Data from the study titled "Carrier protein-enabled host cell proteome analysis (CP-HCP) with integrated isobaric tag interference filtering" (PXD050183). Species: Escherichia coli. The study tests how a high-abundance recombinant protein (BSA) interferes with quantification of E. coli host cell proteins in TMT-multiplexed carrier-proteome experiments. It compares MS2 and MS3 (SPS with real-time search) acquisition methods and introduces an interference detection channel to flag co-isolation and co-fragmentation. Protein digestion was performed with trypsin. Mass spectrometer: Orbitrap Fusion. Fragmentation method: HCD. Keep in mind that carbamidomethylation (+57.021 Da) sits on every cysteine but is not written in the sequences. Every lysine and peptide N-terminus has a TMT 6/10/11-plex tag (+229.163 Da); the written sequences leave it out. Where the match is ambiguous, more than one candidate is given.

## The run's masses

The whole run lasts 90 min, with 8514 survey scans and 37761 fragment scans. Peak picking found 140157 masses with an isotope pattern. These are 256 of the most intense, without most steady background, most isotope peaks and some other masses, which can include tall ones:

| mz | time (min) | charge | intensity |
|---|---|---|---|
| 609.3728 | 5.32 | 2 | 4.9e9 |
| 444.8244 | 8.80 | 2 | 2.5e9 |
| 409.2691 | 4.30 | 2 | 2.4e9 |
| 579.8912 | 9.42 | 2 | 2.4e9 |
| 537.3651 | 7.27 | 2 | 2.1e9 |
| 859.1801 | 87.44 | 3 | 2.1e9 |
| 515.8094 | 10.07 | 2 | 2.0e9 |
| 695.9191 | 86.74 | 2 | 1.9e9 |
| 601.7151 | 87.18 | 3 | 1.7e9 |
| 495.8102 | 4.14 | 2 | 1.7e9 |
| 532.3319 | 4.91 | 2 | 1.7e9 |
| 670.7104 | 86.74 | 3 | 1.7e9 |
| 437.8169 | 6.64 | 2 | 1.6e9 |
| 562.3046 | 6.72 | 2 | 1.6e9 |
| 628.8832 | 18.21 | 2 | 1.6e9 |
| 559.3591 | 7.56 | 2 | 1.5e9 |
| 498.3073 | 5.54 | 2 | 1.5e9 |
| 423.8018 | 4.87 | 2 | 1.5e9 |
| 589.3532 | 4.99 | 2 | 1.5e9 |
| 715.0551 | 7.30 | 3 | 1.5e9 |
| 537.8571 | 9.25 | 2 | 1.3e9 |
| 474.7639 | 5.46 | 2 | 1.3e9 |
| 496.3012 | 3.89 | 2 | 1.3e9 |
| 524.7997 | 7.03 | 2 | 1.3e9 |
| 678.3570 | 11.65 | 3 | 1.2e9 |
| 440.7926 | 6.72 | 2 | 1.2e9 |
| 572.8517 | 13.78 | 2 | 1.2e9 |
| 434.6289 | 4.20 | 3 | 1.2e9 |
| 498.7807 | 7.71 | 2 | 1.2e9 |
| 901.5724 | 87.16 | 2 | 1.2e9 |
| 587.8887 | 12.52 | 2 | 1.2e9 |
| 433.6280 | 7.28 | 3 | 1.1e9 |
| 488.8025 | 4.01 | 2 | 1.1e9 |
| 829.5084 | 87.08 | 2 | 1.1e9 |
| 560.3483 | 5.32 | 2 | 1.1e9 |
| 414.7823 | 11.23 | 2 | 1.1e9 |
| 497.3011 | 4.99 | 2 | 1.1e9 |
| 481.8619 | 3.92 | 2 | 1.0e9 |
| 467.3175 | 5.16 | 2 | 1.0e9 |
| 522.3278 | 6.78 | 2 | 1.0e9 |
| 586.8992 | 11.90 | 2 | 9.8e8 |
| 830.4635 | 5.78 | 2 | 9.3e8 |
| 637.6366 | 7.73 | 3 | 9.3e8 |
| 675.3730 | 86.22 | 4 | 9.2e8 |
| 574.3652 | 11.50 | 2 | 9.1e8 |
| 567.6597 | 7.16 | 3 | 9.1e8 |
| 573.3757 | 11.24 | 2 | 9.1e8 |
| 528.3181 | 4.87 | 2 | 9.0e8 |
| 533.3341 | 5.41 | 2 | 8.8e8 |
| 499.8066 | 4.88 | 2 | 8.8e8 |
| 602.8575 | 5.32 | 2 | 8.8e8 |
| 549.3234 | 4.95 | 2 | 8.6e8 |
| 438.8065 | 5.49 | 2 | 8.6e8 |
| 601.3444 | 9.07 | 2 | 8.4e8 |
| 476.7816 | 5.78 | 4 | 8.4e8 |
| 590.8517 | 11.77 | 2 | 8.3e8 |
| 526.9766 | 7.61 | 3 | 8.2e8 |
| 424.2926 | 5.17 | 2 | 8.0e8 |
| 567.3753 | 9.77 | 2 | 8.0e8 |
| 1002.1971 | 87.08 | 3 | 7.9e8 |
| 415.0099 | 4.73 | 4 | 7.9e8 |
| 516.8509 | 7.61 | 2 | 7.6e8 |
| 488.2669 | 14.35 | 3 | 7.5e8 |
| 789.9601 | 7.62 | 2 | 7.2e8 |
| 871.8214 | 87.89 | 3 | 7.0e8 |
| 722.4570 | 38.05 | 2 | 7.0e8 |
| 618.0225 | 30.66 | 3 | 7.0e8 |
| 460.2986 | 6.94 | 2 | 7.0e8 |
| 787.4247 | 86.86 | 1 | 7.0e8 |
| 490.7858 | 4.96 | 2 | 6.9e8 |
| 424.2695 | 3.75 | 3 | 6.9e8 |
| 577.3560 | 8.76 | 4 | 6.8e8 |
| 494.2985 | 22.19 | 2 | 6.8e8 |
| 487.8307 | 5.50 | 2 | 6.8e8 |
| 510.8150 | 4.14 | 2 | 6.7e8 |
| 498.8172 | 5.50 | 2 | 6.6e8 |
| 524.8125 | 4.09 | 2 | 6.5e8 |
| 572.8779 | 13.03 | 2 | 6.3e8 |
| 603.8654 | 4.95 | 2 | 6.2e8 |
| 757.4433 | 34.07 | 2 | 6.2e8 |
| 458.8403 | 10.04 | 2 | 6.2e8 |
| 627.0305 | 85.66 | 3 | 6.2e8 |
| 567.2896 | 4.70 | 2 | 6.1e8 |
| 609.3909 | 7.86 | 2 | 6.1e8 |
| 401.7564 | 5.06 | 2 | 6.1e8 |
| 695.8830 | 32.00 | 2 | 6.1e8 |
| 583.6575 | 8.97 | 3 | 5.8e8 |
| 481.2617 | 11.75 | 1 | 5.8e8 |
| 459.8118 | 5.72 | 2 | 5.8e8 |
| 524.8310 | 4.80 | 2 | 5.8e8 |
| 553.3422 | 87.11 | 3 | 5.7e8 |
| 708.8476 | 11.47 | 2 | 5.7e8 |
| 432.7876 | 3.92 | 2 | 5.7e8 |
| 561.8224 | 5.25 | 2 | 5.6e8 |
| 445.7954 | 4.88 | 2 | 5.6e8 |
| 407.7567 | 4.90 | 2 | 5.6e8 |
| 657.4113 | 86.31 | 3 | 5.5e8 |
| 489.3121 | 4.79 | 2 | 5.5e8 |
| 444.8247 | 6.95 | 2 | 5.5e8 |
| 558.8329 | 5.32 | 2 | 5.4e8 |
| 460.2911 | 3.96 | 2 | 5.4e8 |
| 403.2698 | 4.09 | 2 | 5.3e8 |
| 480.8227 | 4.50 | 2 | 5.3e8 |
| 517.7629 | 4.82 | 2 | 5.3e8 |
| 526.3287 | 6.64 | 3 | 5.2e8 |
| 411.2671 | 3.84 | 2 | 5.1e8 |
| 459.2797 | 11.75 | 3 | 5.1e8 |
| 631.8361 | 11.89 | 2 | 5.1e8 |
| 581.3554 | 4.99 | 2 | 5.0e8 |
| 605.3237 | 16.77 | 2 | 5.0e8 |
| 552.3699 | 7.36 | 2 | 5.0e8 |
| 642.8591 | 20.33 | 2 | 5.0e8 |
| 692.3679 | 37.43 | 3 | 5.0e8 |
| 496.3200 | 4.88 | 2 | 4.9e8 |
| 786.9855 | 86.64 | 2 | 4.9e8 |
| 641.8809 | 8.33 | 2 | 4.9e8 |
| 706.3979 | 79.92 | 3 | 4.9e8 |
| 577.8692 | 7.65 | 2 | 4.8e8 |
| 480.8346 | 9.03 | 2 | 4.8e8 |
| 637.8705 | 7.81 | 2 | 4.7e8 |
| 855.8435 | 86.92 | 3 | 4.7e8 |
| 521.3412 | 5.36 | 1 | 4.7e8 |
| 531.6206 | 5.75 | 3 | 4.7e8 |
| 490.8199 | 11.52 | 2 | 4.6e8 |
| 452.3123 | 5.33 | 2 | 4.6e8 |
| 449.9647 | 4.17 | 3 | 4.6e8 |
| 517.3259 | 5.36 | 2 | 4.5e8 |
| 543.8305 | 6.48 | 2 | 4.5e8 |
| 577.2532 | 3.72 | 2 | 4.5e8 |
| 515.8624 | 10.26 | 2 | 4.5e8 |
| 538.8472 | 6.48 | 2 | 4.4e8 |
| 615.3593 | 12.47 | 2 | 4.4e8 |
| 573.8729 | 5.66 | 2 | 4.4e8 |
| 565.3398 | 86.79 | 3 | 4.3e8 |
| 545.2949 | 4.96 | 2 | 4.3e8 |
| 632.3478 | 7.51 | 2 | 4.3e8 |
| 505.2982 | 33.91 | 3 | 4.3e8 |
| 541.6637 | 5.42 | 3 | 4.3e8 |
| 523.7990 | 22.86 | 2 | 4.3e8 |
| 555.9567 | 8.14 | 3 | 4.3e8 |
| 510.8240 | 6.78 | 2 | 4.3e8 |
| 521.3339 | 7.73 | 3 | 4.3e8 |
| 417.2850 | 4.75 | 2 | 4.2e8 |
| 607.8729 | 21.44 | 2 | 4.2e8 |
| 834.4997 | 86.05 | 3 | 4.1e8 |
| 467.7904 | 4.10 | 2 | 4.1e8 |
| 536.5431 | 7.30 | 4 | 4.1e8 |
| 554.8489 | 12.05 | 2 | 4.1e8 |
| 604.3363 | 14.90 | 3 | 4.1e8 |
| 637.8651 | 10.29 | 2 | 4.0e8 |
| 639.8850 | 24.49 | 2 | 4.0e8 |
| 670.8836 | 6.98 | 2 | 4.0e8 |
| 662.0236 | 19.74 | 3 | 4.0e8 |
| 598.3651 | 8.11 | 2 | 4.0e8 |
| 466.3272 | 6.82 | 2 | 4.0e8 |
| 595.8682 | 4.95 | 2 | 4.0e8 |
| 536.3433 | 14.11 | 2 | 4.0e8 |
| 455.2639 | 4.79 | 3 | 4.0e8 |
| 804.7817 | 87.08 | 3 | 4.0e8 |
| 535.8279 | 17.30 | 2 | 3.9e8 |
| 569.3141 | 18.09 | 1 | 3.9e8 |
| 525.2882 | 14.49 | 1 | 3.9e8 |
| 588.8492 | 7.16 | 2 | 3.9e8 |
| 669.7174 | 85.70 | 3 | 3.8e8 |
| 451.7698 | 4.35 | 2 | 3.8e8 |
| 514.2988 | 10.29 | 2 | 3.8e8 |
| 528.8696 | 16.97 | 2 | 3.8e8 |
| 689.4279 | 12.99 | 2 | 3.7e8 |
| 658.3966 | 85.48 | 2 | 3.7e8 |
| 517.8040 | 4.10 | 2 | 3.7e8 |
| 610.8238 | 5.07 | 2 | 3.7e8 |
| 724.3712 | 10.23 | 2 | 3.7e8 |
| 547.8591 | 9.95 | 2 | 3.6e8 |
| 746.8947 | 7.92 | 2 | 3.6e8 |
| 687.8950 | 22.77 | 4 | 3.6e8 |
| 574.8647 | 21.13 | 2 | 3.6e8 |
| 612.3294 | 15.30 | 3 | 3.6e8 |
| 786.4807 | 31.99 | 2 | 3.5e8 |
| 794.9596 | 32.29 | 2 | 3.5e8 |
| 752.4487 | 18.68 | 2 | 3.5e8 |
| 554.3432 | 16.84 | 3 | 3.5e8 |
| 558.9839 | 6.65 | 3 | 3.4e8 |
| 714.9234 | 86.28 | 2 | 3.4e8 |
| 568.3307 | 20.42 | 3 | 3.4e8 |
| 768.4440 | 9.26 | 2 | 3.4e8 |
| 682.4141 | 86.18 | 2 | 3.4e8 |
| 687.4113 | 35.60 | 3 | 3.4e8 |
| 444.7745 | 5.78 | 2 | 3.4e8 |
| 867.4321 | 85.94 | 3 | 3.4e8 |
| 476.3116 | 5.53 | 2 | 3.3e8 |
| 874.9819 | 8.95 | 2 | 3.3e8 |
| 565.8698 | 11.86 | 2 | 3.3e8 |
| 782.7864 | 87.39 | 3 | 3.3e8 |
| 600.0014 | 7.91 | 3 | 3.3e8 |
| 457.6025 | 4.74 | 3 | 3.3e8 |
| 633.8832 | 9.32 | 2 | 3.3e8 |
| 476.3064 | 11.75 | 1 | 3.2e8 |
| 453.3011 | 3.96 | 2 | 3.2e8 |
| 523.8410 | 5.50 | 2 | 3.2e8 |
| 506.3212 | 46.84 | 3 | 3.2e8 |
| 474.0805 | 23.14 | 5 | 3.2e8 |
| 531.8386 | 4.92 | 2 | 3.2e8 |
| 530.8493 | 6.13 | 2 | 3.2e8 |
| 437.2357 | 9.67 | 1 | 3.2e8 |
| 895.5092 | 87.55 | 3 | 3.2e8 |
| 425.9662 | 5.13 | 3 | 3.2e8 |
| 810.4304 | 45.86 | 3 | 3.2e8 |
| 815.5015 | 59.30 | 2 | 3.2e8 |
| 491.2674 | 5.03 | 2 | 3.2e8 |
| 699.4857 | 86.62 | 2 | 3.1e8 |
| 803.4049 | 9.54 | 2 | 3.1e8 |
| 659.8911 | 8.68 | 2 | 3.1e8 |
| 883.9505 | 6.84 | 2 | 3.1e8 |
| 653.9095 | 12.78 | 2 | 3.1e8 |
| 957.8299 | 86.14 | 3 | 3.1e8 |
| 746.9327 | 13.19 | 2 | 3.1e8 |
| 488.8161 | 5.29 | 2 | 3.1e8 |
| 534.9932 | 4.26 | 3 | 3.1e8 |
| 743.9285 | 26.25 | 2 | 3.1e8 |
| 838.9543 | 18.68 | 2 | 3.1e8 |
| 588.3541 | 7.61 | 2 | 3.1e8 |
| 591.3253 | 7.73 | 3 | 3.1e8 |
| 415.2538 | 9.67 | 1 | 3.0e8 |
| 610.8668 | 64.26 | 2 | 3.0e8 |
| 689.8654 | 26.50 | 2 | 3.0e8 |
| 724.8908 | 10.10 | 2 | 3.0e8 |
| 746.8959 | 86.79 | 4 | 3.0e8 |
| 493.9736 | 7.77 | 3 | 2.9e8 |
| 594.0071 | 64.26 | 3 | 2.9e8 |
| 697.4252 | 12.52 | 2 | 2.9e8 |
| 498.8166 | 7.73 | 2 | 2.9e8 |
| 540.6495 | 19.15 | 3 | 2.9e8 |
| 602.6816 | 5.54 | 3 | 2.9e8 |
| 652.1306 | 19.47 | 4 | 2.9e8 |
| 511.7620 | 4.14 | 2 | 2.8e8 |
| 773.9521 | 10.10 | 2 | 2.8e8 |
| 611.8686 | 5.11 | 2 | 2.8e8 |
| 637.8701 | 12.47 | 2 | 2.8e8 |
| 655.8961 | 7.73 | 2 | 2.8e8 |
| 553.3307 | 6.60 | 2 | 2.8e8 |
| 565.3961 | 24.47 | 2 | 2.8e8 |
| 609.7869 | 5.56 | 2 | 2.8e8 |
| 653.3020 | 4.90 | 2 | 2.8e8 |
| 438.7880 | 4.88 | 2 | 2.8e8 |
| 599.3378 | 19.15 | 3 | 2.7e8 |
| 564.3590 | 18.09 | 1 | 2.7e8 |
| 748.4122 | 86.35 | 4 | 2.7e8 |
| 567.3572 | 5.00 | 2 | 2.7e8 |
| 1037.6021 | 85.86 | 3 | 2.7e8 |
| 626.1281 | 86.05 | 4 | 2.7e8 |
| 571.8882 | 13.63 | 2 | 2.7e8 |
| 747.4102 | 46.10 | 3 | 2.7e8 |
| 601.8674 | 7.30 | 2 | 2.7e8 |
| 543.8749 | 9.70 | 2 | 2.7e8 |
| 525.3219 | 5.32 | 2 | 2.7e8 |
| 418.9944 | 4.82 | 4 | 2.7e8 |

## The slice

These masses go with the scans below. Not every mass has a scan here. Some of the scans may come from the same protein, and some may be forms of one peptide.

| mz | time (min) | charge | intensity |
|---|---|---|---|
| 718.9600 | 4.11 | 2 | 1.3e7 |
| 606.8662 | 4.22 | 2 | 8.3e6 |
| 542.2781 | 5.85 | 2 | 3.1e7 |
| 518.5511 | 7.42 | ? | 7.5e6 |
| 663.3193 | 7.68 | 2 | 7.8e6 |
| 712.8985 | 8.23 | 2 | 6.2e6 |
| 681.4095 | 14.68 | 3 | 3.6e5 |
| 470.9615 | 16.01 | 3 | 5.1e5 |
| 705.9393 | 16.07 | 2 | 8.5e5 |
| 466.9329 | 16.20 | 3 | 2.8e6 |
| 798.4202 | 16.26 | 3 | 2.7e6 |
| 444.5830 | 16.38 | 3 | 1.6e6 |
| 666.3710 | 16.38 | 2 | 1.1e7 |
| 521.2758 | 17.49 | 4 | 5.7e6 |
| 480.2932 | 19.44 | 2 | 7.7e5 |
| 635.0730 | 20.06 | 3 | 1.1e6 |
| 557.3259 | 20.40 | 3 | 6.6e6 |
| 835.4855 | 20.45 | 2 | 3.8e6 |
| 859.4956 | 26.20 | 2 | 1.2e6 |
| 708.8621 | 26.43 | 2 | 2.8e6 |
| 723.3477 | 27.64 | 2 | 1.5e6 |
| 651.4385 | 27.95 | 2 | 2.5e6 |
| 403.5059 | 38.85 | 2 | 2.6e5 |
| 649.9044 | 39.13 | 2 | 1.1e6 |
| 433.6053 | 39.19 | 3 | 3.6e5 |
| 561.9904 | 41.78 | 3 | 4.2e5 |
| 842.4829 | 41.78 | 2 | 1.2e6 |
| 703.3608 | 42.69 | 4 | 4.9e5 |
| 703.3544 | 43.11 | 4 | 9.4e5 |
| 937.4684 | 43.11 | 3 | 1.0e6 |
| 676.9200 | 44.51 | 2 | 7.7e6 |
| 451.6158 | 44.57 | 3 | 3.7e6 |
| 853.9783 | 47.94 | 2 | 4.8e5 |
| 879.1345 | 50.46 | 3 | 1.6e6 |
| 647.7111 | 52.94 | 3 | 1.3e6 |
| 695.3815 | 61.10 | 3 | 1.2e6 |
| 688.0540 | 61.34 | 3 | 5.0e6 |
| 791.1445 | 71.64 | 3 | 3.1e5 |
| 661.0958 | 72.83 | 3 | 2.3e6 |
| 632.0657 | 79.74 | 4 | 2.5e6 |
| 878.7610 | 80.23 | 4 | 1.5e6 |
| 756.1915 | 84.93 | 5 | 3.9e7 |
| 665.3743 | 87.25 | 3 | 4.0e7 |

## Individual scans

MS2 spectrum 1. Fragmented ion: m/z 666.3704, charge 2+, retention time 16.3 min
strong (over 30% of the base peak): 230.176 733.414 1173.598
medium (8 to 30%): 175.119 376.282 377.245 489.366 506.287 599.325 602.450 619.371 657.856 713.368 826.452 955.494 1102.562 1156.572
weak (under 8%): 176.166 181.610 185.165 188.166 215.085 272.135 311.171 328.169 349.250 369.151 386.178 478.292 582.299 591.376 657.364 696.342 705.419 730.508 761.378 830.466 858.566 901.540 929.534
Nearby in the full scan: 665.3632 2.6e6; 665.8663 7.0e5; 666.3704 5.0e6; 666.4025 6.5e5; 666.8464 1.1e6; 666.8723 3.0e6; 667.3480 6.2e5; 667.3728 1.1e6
Ranked matches:
#1 FEINPVNNR, 0.99
Annotated peaks:
175.119	y1
272.135	y2-17
311.171	int. NPV
349.250	a1
377.245	b1
386.178	y3-17
478.292	a2
506.287	b2
582.299	y5-17
591.376	a3
599.325	y5
619.371	b3
657.364	precursor-18^2+
657.856	precursor-17^2+
696.342	y6-17
705.419	a4
713.368	y6
733.414	b4
826.452	y7
830.466	b5
901.540	a6
929.534	b6
955.494	y8

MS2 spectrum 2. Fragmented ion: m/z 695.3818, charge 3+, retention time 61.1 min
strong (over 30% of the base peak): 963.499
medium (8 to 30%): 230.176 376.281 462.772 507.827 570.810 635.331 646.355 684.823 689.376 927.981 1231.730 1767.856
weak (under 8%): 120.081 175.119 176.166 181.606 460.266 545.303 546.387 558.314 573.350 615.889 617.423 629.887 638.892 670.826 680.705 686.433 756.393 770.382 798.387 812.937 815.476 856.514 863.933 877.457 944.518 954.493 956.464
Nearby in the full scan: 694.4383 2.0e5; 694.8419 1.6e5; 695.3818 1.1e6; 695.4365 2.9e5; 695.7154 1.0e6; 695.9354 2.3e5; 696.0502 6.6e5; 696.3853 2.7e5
Ranked matches:
#1 TEIIEESEGEVAGIK + a sodium ion in place of a proton (+21.982 Da) (site open), 0.90
Annotated peaks:
376.281	y1
460.266	b2
462.772	y7^2+
546.387	y3
570.810	y9^2+
573.350	b3
617.423	y4
635.331	y10^2+
686.433	b4
689.376	precursor-18^3+
756.393	y12^2+
812.937	y13^2+
815.476	b5
877.457	y14^2+
944.518	b6

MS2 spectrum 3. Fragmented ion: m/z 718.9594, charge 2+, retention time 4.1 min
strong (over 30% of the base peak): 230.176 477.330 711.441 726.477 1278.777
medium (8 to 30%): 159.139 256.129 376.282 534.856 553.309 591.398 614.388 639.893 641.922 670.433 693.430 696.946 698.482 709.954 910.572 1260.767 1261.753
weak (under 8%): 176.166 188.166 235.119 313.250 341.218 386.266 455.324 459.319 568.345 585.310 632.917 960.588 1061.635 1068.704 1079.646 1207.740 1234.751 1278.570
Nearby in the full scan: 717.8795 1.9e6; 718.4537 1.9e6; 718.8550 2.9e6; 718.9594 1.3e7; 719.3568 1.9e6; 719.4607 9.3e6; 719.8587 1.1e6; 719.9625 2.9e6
Ranked matches:
#1 RINLAYTK, 0.95
Annotated peaks:
341.218	int. INL
376.282	y1
386.266	b1
459.319	y2-18
477.330	y2
709.954	precursor-18^2+
726.477	b4
960.588	b6
1061.635	b7

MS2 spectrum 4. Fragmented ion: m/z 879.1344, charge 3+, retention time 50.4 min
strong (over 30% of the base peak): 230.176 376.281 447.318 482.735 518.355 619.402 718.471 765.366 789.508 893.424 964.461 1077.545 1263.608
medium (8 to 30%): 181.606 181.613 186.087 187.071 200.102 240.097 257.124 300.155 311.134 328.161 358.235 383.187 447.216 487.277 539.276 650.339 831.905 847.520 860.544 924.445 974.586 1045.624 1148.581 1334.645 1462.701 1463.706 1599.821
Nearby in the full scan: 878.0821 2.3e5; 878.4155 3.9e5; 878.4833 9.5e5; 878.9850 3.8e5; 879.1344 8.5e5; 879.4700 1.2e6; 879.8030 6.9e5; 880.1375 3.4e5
Ranked matches:
#1 QEYDQALADAQQANAAVTAAK, 0.99
Annotated peaks:
186.087	int. AN
187.071	int. AD
200.102	int. QA
257.124	int. QQ
300.155	int. LAD
328.161	int. AQQ
358.235	b1
376.281	y1
447.318	y2
487.277	b2
518.355	y3
619.402	y4
650.339	b3
718.471	y5
765.366	b4
789.508	y6
860.544	y7
893.424	b5
964.461	b6
974.586	y8
1045.624	y9
1077.545	b7
1148.581	b8
1263.608	b9
1334.645	b10
1462.701	b11
1463.706	b11 iso1

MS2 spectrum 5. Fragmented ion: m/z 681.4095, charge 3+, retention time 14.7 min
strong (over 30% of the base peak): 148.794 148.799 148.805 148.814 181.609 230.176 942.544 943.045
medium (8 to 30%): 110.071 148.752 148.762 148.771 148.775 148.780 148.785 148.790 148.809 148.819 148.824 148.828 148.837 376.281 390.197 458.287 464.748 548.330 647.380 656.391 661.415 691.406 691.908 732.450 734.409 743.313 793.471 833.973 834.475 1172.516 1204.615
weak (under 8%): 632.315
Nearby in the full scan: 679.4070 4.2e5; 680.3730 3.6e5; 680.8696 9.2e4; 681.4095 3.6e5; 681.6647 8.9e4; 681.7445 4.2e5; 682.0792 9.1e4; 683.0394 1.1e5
Ranked matches:
#1 VETRPIVASQAIGDK, 0.90
Annotated peaks:
376.281	y1
458.287	b2
548.330	y3
647.380	b10-17^2+
661.415	y4
691.406	b11^2+
732.450	y5
833.973	b14^2+
834.475	b14^2+ iso1

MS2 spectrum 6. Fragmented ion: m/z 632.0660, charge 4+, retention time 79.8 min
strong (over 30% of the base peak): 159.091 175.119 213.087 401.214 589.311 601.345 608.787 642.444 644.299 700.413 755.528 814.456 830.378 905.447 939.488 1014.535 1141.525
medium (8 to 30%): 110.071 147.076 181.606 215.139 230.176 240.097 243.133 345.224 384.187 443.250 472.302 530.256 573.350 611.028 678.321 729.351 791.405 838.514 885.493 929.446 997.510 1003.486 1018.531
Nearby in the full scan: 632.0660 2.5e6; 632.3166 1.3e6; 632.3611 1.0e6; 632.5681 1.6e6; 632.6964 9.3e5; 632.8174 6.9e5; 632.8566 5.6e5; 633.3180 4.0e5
Ranked matches:
#1 LEEVNAELEQPDVWNEPER, 0.99
Annotated peaks:
159.091	immonium W
175.119	y1
213.087	int. PD
215.139	int. EL-28
243.133	int. EL
384.187	y3-17
401.214	y3
530.256	y4
573.350	a3
601.345	b3
644.299	y5
700.413	b4
814.456	b5
830.378	y6
885.493	b6
929.446	y7
997.510	b7-17
1014.535	b7
1141.525	y9

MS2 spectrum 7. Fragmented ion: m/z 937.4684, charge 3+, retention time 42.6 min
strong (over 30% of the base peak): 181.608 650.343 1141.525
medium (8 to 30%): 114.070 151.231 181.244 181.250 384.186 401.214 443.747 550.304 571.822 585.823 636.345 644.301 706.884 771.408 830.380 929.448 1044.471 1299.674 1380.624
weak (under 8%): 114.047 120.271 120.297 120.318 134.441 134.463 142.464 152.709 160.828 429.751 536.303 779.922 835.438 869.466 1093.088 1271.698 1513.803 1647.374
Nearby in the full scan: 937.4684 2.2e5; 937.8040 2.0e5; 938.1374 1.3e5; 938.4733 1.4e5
Relative to scan 6, this peptide measures about 285.15 Da heavier. The peaks in common include that scan's y3, y5, y6, y7 and y9. Shifted by that mass: scan 6's b7 to 1299.674 (b9 here).
Ranked matches:
#1 ERLEEVNAELEQPDVWNEPER, 0.99
Annotated peaks:
384.186	y3-17
401.214	y3
443.747	b5^2+
550.304	b7^2+
585.823	b8^2+
644.301	y5
650.343	b9^2+
706.884	b10^2+
771.408	b11^2+
830.380	y6
835.438	b12^2+
869.466	b5-17
929.448	y7
1044.471	y8
1141.525	y9
1299.674	b9
1380.624	y11-18

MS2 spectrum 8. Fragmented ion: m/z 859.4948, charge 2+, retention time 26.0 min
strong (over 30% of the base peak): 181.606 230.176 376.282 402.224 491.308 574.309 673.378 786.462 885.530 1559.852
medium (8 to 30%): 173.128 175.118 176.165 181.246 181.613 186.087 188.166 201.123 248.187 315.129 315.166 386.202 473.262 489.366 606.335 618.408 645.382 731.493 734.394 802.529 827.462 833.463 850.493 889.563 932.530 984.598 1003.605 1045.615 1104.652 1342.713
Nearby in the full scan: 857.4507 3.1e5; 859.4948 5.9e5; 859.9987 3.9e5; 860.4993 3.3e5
Ranked matches:
#1 GDATVLVVGADDK, 0.99
Annotated peaks:
173.128	int. TV-28
201.123	int. TV
376.282	y1
402.224	b2
473.262	b3
491.308	y2
574.309	b4
606.335	y3
645.382	a5
673.378	b5
734.394	y5
786.462	b6
833.463	y6
850.493	precursor-18^2+
885.530	b7
932.530	y7
984.598	b8
1045.615	y8
1342.713	b12

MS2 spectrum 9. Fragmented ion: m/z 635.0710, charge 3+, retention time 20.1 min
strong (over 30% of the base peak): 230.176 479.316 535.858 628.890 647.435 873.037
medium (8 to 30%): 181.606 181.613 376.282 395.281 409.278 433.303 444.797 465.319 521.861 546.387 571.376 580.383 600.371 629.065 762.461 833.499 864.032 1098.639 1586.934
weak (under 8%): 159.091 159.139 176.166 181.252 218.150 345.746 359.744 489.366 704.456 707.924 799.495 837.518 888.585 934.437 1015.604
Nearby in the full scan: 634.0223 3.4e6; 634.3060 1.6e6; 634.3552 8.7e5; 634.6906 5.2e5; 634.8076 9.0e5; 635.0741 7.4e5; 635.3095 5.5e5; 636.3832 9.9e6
Ranked matches:
#1 LKQELAN[+0.9840]GTLK, 0.99
Annotated peaks:
376.282	y1
479.316	b4^2+
489.366	y2
535.858	b5^2+
571.376	b6^2+
628.890	b7^2+
629.065	precursor-18^3+
647.435	y4
707.924	b9^2+
762.461	y5
833.499	y6

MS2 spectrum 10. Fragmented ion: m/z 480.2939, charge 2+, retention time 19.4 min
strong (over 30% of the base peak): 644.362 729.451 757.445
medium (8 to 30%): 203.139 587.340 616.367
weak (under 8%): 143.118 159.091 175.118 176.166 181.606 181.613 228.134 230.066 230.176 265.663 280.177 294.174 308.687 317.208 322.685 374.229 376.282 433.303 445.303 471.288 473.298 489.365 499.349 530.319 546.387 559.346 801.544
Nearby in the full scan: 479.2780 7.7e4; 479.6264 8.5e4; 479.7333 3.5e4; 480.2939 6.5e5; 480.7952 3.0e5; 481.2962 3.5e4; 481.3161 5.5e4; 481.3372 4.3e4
Ranked matches:
#1 SGVGGGILA, 0.99
Annotated peaks:
203.139	y2
317.208	b1
374.229	b2
445.303	a3
471.288	precursor-18^2+
473.298	b3
530.319	b4
559.346	a5
587.340	b5
616.367	a6
644.362	b6
729.451	a7
757.445	b7

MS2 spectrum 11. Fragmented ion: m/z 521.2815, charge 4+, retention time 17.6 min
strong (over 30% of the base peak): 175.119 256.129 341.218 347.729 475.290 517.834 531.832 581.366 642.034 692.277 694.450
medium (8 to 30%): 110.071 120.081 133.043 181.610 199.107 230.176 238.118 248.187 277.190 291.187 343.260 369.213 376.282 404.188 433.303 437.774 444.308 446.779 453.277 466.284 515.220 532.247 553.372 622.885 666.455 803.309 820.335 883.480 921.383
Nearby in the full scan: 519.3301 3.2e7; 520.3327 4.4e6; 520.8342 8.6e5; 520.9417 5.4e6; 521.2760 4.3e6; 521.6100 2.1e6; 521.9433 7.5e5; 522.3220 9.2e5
Ranked matches:
#1 ITHIPTGIVTQCQNDR, 0.99
Annotated peaks:
110.071	immonium H
133.043	immonium C(cam)
175.119	y1
199.107	int. PT
238.118	int. PTG-18
256.129	int. PTG
291.187	b3^2+
343.260	b1
347.729	b4^2+
369.213	int. IPTG
404.188	y3
437.774	b6-18^2+
444.308	b2
446.779	b6^2+
466.284	b7-18^2+
475.290	b7^2+
515.220	y4-17
531.832	b8^2+
532.247	y4
553.372	a3
581.366	b3
622.885	b10-18^2+
666.455	a4
692.277	y5
694.450	b4
803.309	y6-17
820.335	y6
921.383	y7

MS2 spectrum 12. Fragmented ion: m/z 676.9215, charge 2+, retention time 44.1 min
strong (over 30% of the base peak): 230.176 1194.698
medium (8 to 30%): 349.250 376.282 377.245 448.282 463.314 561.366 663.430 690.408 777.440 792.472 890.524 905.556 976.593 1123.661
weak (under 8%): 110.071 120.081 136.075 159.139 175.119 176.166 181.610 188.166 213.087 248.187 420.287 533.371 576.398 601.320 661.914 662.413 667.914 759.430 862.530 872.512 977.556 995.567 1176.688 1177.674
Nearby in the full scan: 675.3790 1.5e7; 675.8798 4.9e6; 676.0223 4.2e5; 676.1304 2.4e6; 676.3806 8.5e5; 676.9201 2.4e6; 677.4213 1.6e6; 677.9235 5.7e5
Ranked matches:
#1 FALESISK, 0.99
Annotated peaks:
120.081	immonium F
349.250	a1
376.282	y1
377.245	b1
420.287	a2
448.282	b2
463.314	y2
533.371	a3
561.366	b3
576.398	y3
662.413	a4
663.430	y4
667.914	precursor-18^2+
690.408	b4
759.430	b5-18
777.440	b5
792.472	y5
862.530	a6
872.512	b6-18
890.524	b6
905.556	y6
976.593	y7
977.556	b7

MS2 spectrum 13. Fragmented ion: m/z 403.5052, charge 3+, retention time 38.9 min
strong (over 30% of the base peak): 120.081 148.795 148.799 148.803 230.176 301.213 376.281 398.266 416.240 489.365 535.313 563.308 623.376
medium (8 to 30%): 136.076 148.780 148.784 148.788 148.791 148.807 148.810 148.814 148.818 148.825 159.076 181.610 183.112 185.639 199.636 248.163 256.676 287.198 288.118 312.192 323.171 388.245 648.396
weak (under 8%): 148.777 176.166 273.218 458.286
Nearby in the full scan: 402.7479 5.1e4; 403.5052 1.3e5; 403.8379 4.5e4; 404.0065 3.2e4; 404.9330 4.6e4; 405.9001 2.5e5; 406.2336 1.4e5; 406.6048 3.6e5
Ranked matches: no reliable match

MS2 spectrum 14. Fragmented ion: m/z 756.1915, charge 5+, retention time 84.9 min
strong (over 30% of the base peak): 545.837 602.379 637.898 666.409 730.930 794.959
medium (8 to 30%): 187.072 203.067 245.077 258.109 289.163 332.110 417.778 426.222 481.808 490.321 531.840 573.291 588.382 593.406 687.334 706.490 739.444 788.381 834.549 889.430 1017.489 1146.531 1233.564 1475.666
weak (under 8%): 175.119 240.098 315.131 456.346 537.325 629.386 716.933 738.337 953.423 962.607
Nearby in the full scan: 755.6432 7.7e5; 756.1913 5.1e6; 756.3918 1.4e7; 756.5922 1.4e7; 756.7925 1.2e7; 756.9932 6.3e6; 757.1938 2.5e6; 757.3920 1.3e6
Ranked matches:
#1 ILHIQQQLAGEQVALSDEVNQSEQTTNFHNR, 0.99
Annotated peaks:
175.119	y1
187.072	int. GE
203.067	int. SD
240.098	int. EQ-18
245.077	int. DE
258.109	int. EQ
289.163	y2
315.131	int. GEQ
332.110	int. SDE
417.778	b5^2+
426.222	y3
456.346	b2
481.808	b6^2+
537.325	b7-17^2+
545.837	b7^2+
573.291	y4
593.406	b3
602.379	b8^2+
629.386	b9-17^2+
637.898	b9^2+
666.409	b10^2+
687.334	y5
706.490	b4
730.930	b11^2+
738.337	y12^2+
788.381	y6
794.959	b12^2+
834.549	b5
889.430	y7
953.423	y16^2+
962.607	b6
1017.489	y8
1146.531	y9
1233.564	y10
1475.666	y12

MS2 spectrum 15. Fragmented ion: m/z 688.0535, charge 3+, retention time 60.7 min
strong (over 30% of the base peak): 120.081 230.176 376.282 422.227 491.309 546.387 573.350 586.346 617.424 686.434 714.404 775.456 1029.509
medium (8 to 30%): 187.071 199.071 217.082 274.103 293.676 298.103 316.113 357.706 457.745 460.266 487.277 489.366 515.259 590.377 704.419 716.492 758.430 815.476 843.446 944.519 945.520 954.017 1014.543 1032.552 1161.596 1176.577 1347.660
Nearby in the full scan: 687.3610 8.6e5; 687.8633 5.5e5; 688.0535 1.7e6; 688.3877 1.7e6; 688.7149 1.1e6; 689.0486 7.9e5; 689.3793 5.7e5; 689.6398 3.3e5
Relative to scan 2, the neutral mass is about 21.98 Da lighter. Shared peaks include that scan's b2, b3, b4, b5, b6, y1, y3 and y4.
Ranked matches:
#1 TEIIEESEGEVAGIK, 0.99
Annotated peaks:
376.282	y1
460.266	b2
489.366	y2
546.387	y3
573.350	b3
617.424	y4
686.434	b4
716.492	y5
815.476	b5
944.519	b6
Probably mixed in: EAGVQEADFLANVDK (3+, m/z 688.71): b3 487.277, y2 491.309, b4 586.346, y3 590.377, y4 704.419, b5 714.404, y5 775.456, b6 843.446, b8 1029.509, b9 1176.577

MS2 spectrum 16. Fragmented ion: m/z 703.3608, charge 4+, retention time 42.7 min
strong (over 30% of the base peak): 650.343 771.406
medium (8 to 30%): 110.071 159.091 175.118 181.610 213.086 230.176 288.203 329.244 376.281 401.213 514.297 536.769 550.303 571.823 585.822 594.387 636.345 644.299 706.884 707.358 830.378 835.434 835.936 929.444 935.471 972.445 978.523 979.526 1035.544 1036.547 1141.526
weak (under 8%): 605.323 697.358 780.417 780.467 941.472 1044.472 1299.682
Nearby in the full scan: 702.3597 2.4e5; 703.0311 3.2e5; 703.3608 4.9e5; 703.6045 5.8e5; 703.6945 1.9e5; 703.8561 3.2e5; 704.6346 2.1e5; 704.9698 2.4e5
Same neutral mass as scan 7, at another charge and at about the same time. Shared peaks include scan 7's b11^2+, b12^2+, y3, y5, y6, y7, y8 and y9.
Ranked matches:
#1 ERLEEVNAELEQPDVWNEPER, 0.99
Annotated peaks:
159.091	immonium W
175.118	y1
213.086	int. PD
401.213	y3
550.303	b7^2+
585.822	b8^2+
644.299	y5
650.343	b9^2+
706.884	b10^2+
771.406	b11^2+
830.378	y6
835.434	b12^2+
835.936	b12^2+ iso1
929.444	y7
941.472	b14^2+
1044.472	y8
1141.526	y9
1299.682	b9

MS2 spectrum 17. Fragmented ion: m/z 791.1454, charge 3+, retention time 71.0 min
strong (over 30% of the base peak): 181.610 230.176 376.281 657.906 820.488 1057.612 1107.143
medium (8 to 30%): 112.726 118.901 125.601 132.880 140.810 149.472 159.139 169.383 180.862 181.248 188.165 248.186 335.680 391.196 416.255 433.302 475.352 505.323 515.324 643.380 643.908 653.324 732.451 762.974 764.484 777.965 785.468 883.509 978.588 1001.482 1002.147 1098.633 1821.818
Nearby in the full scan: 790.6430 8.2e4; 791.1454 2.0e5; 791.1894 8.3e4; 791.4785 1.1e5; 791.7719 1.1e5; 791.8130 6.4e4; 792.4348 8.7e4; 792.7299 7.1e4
Ranked matches:
#1 WVQSNLKPLDINEK, 0.99
Annotated peaks:
376.281	y1
416.255	b1
505.323	y2
515.324	b2
643.380	b3
657.906	b7^2+
732.451	y4
762.974	b9^2+
764.484	y9^2+
785.468	precursor-17^3+
820.488	b10^2+
978.588	y13^2+
1057.612	y7

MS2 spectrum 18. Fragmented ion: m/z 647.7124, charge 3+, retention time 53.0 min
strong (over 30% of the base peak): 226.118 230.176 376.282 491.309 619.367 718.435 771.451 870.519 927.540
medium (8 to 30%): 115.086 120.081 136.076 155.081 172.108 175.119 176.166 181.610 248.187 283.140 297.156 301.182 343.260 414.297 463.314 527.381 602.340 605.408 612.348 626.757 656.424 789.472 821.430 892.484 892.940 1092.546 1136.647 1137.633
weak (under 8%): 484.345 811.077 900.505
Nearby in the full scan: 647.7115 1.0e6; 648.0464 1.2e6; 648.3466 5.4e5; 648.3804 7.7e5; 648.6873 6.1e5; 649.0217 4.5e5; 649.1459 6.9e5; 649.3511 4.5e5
Ranked matches:
#1 LALEDVGPQAVQDK, 0.99
Annotated peaks:
155.081	int. GP
301.182	y3-18^2+
343.260	b1
376.282	y1
414.297	b2
491.309	y2
527.381	b3
602.340	y3-17
619.367	y3
656.424	b4
718.435	y4
771.451	b5
789.472	y5
870.519	b6
900.505	y6-17
927.540	b7

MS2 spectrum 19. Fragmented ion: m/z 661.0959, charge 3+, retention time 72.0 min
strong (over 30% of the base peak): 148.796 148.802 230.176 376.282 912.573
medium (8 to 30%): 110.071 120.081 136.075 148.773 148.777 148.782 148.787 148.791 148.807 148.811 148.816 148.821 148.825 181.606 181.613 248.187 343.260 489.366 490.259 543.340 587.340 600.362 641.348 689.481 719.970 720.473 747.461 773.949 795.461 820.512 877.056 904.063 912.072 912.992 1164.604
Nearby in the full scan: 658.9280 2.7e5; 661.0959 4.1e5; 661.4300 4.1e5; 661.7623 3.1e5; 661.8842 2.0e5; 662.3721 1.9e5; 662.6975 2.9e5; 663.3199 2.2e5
Ranked matches:
#1 IAEVRPQVSGIILK, 0.90
Annotated peaks:
343.260	b1
376.282	y1
489.366	y2
543.340	b3
719.970	y11^2+

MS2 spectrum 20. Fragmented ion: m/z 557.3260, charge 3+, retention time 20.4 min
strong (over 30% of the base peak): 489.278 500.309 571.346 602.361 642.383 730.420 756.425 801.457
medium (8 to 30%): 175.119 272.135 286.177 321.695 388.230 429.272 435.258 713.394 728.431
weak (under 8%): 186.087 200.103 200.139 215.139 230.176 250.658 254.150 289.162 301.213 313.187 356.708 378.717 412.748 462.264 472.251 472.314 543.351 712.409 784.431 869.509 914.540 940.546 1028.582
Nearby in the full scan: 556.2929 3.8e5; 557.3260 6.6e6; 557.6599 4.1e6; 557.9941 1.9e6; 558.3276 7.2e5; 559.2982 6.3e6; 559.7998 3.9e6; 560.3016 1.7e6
Ranked matches:
#1 AQAAANIAQLTVNR, 0.99
Annotated peaks:
175.119	y1
186.087	int. AN
200.103	int. QA
215.139	int. LT
272.135	y2-17
289.162	y2
313.187	int. IAQ
356.708	y6-18^2+
388.230	y3
472.251	y4-17
489.278	y4
571.346	b4
602.361	y5
642.383	b5
712.409	y6-18
713.394	y6-17
730.420	y6
756.425	b6
784.431	y7-17
801.457	y7
869.509	b7
914.540	y8
940.546	b8
1028.582	y9

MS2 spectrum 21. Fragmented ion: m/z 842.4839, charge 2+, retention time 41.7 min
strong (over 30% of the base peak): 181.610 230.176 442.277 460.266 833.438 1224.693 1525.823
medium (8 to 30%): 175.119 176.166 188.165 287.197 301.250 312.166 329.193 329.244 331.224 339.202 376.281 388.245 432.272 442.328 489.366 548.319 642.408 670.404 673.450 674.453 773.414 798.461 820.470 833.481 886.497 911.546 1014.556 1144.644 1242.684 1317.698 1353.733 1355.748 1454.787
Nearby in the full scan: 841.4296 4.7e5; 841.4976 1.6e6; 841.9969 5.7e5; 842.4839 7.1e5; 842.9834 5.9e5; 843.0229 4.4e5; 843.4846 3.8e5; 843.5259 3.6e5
Ranked matches:
#1 TEPLQITTELPGR, 0.99
Annotated peaks:
175.119	y1
312.166	y3-17
329.193	y3
339.202	int. PLQ
432.272	a2
442.277	y4
460.266	b2
670.404	b4
773.414	y7
798.461	b5
833.481	precursor-18^2+
886.497	y8
911.546	b6
1014.556	y9
1224.693	y11
1242.684	b9
1353.733	y12
1355.748	b10

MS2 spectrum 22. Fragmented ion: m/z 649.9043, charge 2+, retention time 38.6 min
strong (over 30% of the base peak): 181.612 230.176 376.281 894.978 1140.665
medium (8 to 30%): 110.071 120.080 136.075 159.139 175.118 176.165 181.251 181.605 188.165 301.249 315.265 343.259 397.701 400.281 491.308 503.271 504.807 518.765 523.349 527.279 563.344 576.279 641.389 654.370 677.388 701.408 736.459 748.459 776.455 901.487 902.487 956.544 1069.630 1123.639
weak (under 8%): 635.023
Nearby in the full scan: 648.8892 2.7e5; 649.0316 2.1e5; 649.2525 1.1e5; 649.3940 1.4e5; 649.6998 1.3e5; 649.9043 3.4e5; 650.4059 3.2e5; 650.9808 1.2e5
Ranked matches:
#1 LGYNVFK, 0.99
Annotated peaks:
120.080	immonium F
136.075	immonium Y
315.265	a1
343.259	b1
376.281	y1
400.281	b2
523.349	y2
563.344	b3
641.389	precursor-17^2+
677.388	b4
736.459	y4
748.459	a5
776.455	b5
956.544	y6

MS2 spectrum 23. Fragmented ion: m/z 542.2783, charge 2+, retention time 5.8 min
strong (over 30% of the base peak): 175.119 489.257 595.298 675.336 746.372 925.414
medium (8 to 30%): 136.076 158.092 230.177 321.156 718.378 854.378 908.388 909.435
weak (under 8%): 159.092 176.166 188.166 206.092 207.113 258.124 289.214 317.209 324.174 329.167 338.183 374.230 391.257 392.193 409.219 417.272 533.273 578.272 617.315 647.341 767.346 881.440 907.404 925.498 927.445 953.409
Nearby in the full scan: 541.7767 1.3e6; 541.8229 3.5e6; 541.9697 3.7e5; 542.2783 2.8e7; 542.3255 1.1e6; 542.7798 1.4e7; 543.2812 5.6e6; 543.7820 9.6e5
Ranked matches:
#1 SGDWAYR, 0.99
Annotated peaks:
136.076	immonium Y
158.092	y1-17
159.092	immonium W
175.119	y1
258.124	int. WA
289.214	a1
317.209	b1
321.156	y2-17
338.183	y2
374.230	b2
392.193	y3-17
409.219	y3
489.257	b3
533.273	precursor-18^2+
578.272	y4-17
595.298	y4
647.341	a4
675.336	b4
718.378	a5
746.372	b5
767.346	y6
881.440	a6
909.435	b6

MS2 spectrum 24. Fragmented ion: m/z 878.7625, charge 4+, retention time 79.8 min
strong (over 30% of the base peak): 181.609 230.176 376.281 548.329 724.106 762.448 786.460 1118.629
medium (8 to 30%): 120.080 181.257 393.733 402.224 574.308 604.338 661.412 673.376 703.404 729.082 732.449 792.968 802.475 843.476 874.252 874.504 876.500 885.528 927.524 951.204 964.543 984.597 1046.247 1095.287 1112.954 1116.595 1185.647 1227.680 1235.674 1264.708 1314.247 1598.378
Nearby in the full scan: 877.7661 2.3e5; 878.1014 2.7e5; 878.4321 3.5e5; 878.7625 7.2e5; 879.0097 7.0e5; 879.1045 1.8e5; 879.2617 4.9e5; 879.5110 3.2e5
Compared with scan 5, this peptide measures about 1469.81 Da heavier. Recurring here: scan 5's y1, y3, y4 and y5.
Ranked matches:
#1 GDATVLVVGADDKVETRPIVASQAIGDK, 0.99
Annotated peaks:
376.281	y1
402.224	b2
548.329	y3
574.308	b4
661.412	y4
673.376	b5
724.106	y16^3+
729.082	b17^3+
732.449	y5
762.448	y17^3+
786.460	b6
792.968	y13^2+
843.476	y20^3+
874.252	precursor-18^4+
874.504	precursor-17^4+
876.500	y21^3+
885.528	b7
927.524	b23^3+
951.204	b24^3+
964.543	b15^2+
984.597	b8
1046.247	b27^3+
1227.680	b11
1264.708	y20^2+
1314.247	y21^2+

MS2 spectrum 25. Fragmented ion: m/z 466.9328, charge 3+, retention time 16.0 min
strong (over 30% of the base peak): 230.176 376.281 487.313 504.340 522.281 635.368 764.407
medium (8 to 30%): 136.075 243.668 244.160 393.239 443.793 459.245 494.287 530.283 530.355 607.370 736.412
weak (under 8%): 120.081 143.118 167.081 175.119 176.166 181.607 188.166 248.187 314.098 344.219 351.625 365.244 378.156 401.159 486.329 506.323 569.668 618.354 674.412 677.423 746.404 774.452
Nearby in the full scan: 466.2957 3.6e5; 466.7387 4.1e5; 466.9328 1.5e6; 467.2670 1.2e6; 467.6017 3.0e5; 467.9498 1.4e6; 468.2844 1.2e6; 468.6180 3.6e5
Ranked matches:
#1 YELEMQK, 0.99
Annotated peaks:
136.075	immonium Y
244.160	y2-17^2+
365.244	a1
376.281	y1
393.239	b1
486.329	y2-18
487.313	y2-17
494.287	a2
504.340	y2
522.281	b2
607.370	a3
618.354	y3-17
635.368	b3
736.412	a4
746.404	b4-18
764.407	b4

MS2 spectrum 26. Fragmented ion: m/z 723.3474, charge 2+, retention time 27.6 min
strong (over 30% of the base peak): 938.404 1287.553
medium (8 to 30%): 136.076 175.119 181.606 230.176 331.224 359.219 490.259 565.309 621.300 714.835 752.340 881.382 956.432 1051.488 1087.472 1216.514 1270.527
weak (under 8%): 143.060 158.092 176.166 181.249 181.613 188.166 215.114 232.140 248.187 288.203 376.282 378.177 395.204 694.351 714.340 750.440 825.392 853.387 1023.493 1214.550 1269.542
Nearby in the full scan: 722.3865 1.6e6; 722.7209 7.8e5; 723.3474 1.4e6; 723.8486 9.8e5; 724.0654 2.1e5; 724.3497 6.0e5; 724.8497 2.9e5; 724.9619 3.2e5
Ranked matches:
#1 EMMMEGLYGR, 0.99
Annotated peaks:
136.076	immonium Y
158.092	y1-17
175.119	y1
215.114	y2-17
232.140	y2
331.224	a1
359.219	b1
378.177	y3-17
395.204	y3
490.259	b2
565.309	y5
621.300	b3
694.351	y6
714.340	precursor-18^2+
714.835	precursor-17^2+
752.340	b4
825.392	y7
853.387	a5
881.382	b5
938.404	b6
956.432	y8
1023.493	a7
1051.488	b7
1087.472	y9
1214.550	b8

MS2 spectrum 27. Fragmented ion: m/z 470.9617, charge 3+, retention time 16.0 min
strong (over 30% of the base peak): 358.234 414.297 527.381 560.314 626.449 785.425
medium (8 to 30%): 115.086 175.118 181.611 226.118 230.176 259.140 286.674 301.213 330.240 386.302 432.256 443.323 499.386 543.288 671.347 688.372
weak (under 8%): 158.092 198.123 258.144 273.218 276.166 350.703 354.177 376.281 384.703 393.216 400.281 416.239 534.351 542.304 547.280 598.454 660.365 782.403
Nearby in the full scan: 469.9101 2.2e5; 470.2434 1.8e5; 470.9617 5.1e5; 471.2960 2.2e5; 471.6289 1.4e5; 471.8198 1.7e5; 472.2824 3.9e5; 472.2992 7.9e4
Ranked matches:
#1 AILVPQQGVTR, 0.99
Annotated peaks:
158.092	y1-17
175.118	y1
198.123	int. PQ-28
226.118	int. PQ
258.144	int. GVT
259.140	y2-17
276.166	y2
354.177	int. PQQ
384.703	y7-17^2+
393.216	y7^2+
432.256	y4
542.304	y5-18
543.288	y5-17
560.314	y5
626.449	b4
671.347	y6-17
688.372	y6
785.425	y7

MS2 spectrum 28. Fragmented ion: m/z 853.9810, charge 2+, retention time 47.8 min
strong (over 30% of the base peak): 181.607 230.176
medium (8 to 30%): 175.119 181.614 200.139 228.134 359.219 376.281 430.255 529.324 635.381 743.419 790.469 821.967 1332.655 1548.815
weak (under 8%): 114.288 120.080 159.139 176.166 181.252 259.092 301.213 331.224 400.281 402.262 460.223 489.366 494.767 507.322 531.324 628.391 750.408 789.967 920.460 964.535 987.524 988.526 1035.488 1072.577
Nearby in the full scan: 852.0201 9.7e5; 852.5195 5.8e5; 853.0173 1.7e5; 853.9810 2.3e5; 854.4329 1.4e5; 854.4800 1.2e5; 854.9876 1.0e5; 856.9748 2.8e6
Ranked matches:
#1 EAVVDTLDQMK, 0.99
Annotated peaks:
331.224	a1
359.219	b1
376.281	y1
402.262	a2
430.255	b2
507.322	y2
529.324	b3
628.391	b4
635.381	y3
743.419	b5
750.408	y4
964.535	y6
1072.577	b8

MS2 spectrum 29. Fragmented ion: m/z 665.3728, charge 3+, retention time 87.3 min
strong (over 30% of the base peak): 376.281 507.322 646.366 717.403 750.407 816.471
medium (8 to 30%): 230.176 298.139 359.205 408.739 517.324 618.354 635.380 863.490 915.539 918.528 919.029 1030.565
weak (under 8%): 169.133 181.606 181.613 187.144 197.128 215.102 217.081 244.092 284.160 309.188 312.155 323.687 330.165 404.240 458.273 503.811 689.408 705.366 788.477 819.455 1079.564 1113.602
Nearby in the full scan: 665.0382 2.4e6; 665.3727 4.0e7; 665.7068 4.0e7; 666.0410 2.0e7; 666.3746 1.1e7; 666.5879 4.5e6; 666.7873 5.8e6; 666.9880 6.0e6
Compared with scan 28, the neutral mass is about 287.15 Da heavier. Recurring here: scan 28's y1, y2, y3 and y4. Moved by the same mass: scan 28's b1 to 646.366 (b4 here), b2 to 717.403 (b5 here), b3 to 816.471 (b6 here), b4 to 915.539 (b7 here), b5 to 1030.565 (b8 here).
Ranked matches:
#1 SSLEAVVDTLDQMK, 0.99
Annotated peaks:
215.102	int. VD
217.081	int. DT
244.092	int. DQ
376.281	y1
404.240	b2
507.322	y2
517.324	b3
618.354	y3-17
635.380	y3
646.366	b4
689.408	a5
717.403	b5
750.407	y4
788.477	a6
816.471	b6
863.490	y5
915.539	b7
1030.565	b8
1079.564	y7
1113.602	b9-18

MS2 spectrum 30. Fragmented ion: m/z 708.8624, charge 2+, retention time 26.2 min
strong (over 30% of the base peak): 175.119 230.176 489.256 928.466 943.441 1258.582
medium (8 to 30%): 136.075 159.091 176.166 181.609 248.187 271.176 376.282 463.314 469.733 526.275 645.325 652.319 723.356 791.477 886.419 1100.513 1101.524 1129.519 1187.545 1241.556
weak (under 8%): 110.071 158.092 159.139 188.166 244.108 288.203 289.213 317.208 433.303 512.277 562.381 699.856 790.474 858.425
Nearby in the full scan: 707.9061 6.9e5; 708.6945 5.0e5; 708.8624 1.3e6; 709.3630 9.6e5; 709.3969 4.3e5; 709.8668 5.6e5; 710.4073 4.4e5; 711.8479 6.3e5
Ranked matches:
#1 SGDYAYGWLR, 0.99
Annotated peaks:
136.075	immonium Y
158.092	y1-17
159.091	immonium W
175.119	y1
244.108	int. GW
271.176	y2-17
288.203	y2
289.213	a1
317.208	b1
489.256	b3
652.319	b4
699.856	precursor-18^2+
723.356	b5
858.425	a6
886.419	b6
928.466	y7
943.441	b7
1100.513	y9
1101.524	a8
1129.519	b8

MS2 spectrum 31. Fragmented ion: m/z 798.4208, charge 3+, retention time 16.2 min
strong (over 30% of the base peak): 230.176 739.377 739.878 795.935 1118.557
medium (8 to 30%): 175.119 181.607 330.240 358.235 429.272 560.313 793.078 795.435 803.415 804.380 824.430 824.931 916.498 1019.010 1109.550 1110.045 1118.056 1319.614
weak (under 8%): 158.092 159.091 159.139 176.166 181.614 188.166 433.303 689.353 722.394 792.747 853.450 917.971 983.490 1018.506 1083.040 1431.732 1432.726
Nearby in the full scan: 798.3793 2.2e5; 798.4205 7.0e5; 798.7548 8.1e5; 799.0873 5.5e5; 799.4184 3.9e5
Ranked matches:
#1 QAMEDNKSDIGWGSQIR, 0.99
Annotated peaks:
158.092	y1-17
159.091	immonium W
175.119	y1
330.240	a1
358.235	b1
429.272	b2
560.313	b3
689.353	b4
739.377	b9^2+
739.878	b9^2+ iso1
792.747	precursor-17^3+
793.078	precursor-17^3+ iso1
795.435	y12^2+
803.415	y7
804.380	b5
824.430	b11^2+
824.931	b11^2+ iso1
916.498	y8
1018.506	y16^2+
1110.045	b16^2+
1118.557	y10

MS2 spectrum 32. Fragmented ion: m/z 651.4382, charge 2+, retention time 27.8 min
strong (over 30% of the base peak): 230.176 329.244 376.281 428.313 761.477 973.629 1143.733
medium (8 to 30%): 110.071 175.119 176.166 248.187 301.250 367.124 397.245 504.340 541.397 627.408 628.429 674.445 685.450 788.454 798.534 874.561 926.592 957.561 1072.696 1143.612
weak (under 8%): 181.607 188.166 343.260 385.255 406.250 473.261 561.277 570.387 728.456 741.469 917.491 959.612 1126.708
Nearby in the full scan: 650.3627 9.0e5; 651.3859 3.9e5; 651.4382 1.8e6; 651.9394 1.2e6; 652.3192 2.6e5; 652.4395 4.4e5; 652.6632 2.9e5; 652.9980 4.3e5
Ranked matches:
#1 VVISGLQK, 0.99
Annotated peaks:
301.250	a1
329.244	b1
376.281	y1
428.313	b2
504.340	y2
541.397	b3
628.429	b4
674.445	y4
685.450	b5
761.477	y5
798.534	b6
874.561	y6
926.592	b7
973.629	y7

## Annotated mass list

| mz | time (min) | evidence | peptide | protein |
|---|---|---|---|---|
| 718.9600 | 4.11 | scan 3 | RINLAYTK | acrA (or a close relative) |
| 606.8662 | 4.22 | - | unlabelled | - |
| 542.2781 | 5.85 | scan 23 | SGDWAYR | glsA1 |
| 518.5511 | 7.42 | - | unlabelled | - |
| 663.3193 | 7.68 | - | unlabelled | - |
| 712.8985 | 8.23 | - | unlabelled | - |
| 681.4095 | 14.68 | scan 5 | VETRPIVASQAIGDK | acrA |
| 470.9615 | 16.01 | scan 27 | AILVPQQGVTR | acrA |
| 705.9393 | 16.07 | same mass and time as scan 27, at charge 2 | AILVPQQGVTR | acrA |
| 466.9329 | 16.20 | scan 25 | YELEMQK | prfB |
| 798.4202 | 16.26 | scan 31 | QAMEDNKSDIGWGSQIR | prfB |
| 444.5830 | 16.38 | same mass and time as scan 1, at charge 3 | FEINPVNNR | prfB |
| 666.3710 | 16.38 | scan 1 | FEINPVNNR | prfB |
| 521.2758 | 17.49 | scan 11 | ITHIPTGIVTQCQNDR | prfB |
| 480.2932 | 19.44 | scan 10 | SGVGGGILA | glsA1 |
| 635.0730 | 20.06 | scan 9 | LKQELAN[+0.9840]GTLK | acrA |
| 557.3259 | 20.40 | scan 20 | AQAAANIAQLTVNR | acrA |
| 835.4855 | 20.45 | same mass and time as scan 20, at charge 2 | AQAAANIAQLTVNR | acrA |
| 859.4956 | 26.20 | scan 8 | GDATVLVVGADDK | acrA |
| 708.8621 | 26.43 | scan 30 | SGDYAYGWLR | prfB |
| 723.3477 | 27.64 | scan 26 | EMMMEGLYGR | glsA1 |
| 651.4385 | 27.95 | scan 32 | VVISGLQK | acrA |
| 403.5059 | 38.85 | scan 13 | unlabelled | - |
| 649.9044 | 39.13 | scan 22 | LGYNVFK | glsA1 |
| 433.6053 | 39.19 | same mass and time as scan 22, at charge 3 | LGYNVFK | glsA1 |
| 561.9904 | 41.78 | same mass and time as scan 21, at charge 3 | TEPLQITTELPGR | acrA |
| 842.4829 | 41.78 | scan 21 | TEPLQITTELPGR | acrA |
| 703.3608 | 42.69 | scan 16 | ERLEEVNAELEQPDVWNEPER | prfB |
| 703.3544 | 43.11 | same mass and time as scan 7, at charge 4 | ERLEEVNAELEQPDVWNEPER | prfB |
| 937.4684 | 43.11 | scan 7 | ERLEEVNAELEQPDVWNEPER | prfB |
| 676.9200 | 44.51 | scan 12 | FALESISK | glsA1 |
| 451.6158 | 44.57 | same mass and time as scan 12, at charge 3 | FALESISK | glsA1 |
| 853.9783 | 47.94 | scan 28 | EAVVDTLDQMK | prfB |
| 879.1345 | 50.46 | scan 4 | QEYDQALADAQQANAAVTAAK | acrA |
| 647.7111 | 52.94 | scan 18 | LALEDVGPQAVQDK | glsA1 |
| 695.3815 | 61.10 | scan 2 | TEIIEESEGEVAGIK with a sodium ion in place of a proton (+21.982 Da); the site is not settled | prfB |
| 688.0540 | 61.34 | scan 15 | TEIIEESEGEVAGIK | prfB |
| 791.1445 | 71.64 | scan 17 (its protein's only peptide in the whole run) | WVQSNLKPLDINEK | ampC (rests on one peptide) |
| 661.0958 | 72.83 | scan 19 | IAEVRPQVSGIILK | acrA |
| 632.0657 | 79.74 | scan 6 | LEEVNAELEQPDVWNEPER | prfB |
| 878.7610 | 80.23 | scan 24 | GDATVLVVGADDKVETRPIVASQAIGDK | acrA |
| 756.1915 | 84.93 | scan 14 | ILHIQQQLAGEQVALSDEVNQSEQTTNFHNR | glsA1 |
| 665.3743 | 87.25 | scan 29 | SSLEAVVDTLDQMK | prfB |

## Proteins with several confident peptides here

- Scans 1, 2, 6, 7, 11, 15, 16, 25, 28, 29, 30 and 31: 10 peptides of Peptide chain release factor 2 (prfB, P66024). These scans cover residues 2-10, 32-52, 61-74, 163-177, 184-193, 263-278, 296-302 and 308-324 of its 365 residues.
- Scans 3, 4, 5, 8, 9, 19, 20, 21, 24, 27 and 32: 11 peptides of Multidrug efflux pump subunit AcrA (acrA, P0AE07). These scans cover residues 47-59, 65-78, 115-128, 141-161, 168-175, 226-236, 305-315, 319-346 and 359-366 of its 397 residues. 1 of the peptides could also come from a close relative.
- Scans 10, 12, 14, 18, 22, 23 and 26: 7 peptides of Glutaminase 1 (glsA1, P77454). These scans cover residues 62-69, 75-88, 139-169, 237-253, 260-268 and 303-309 of its 310 residues.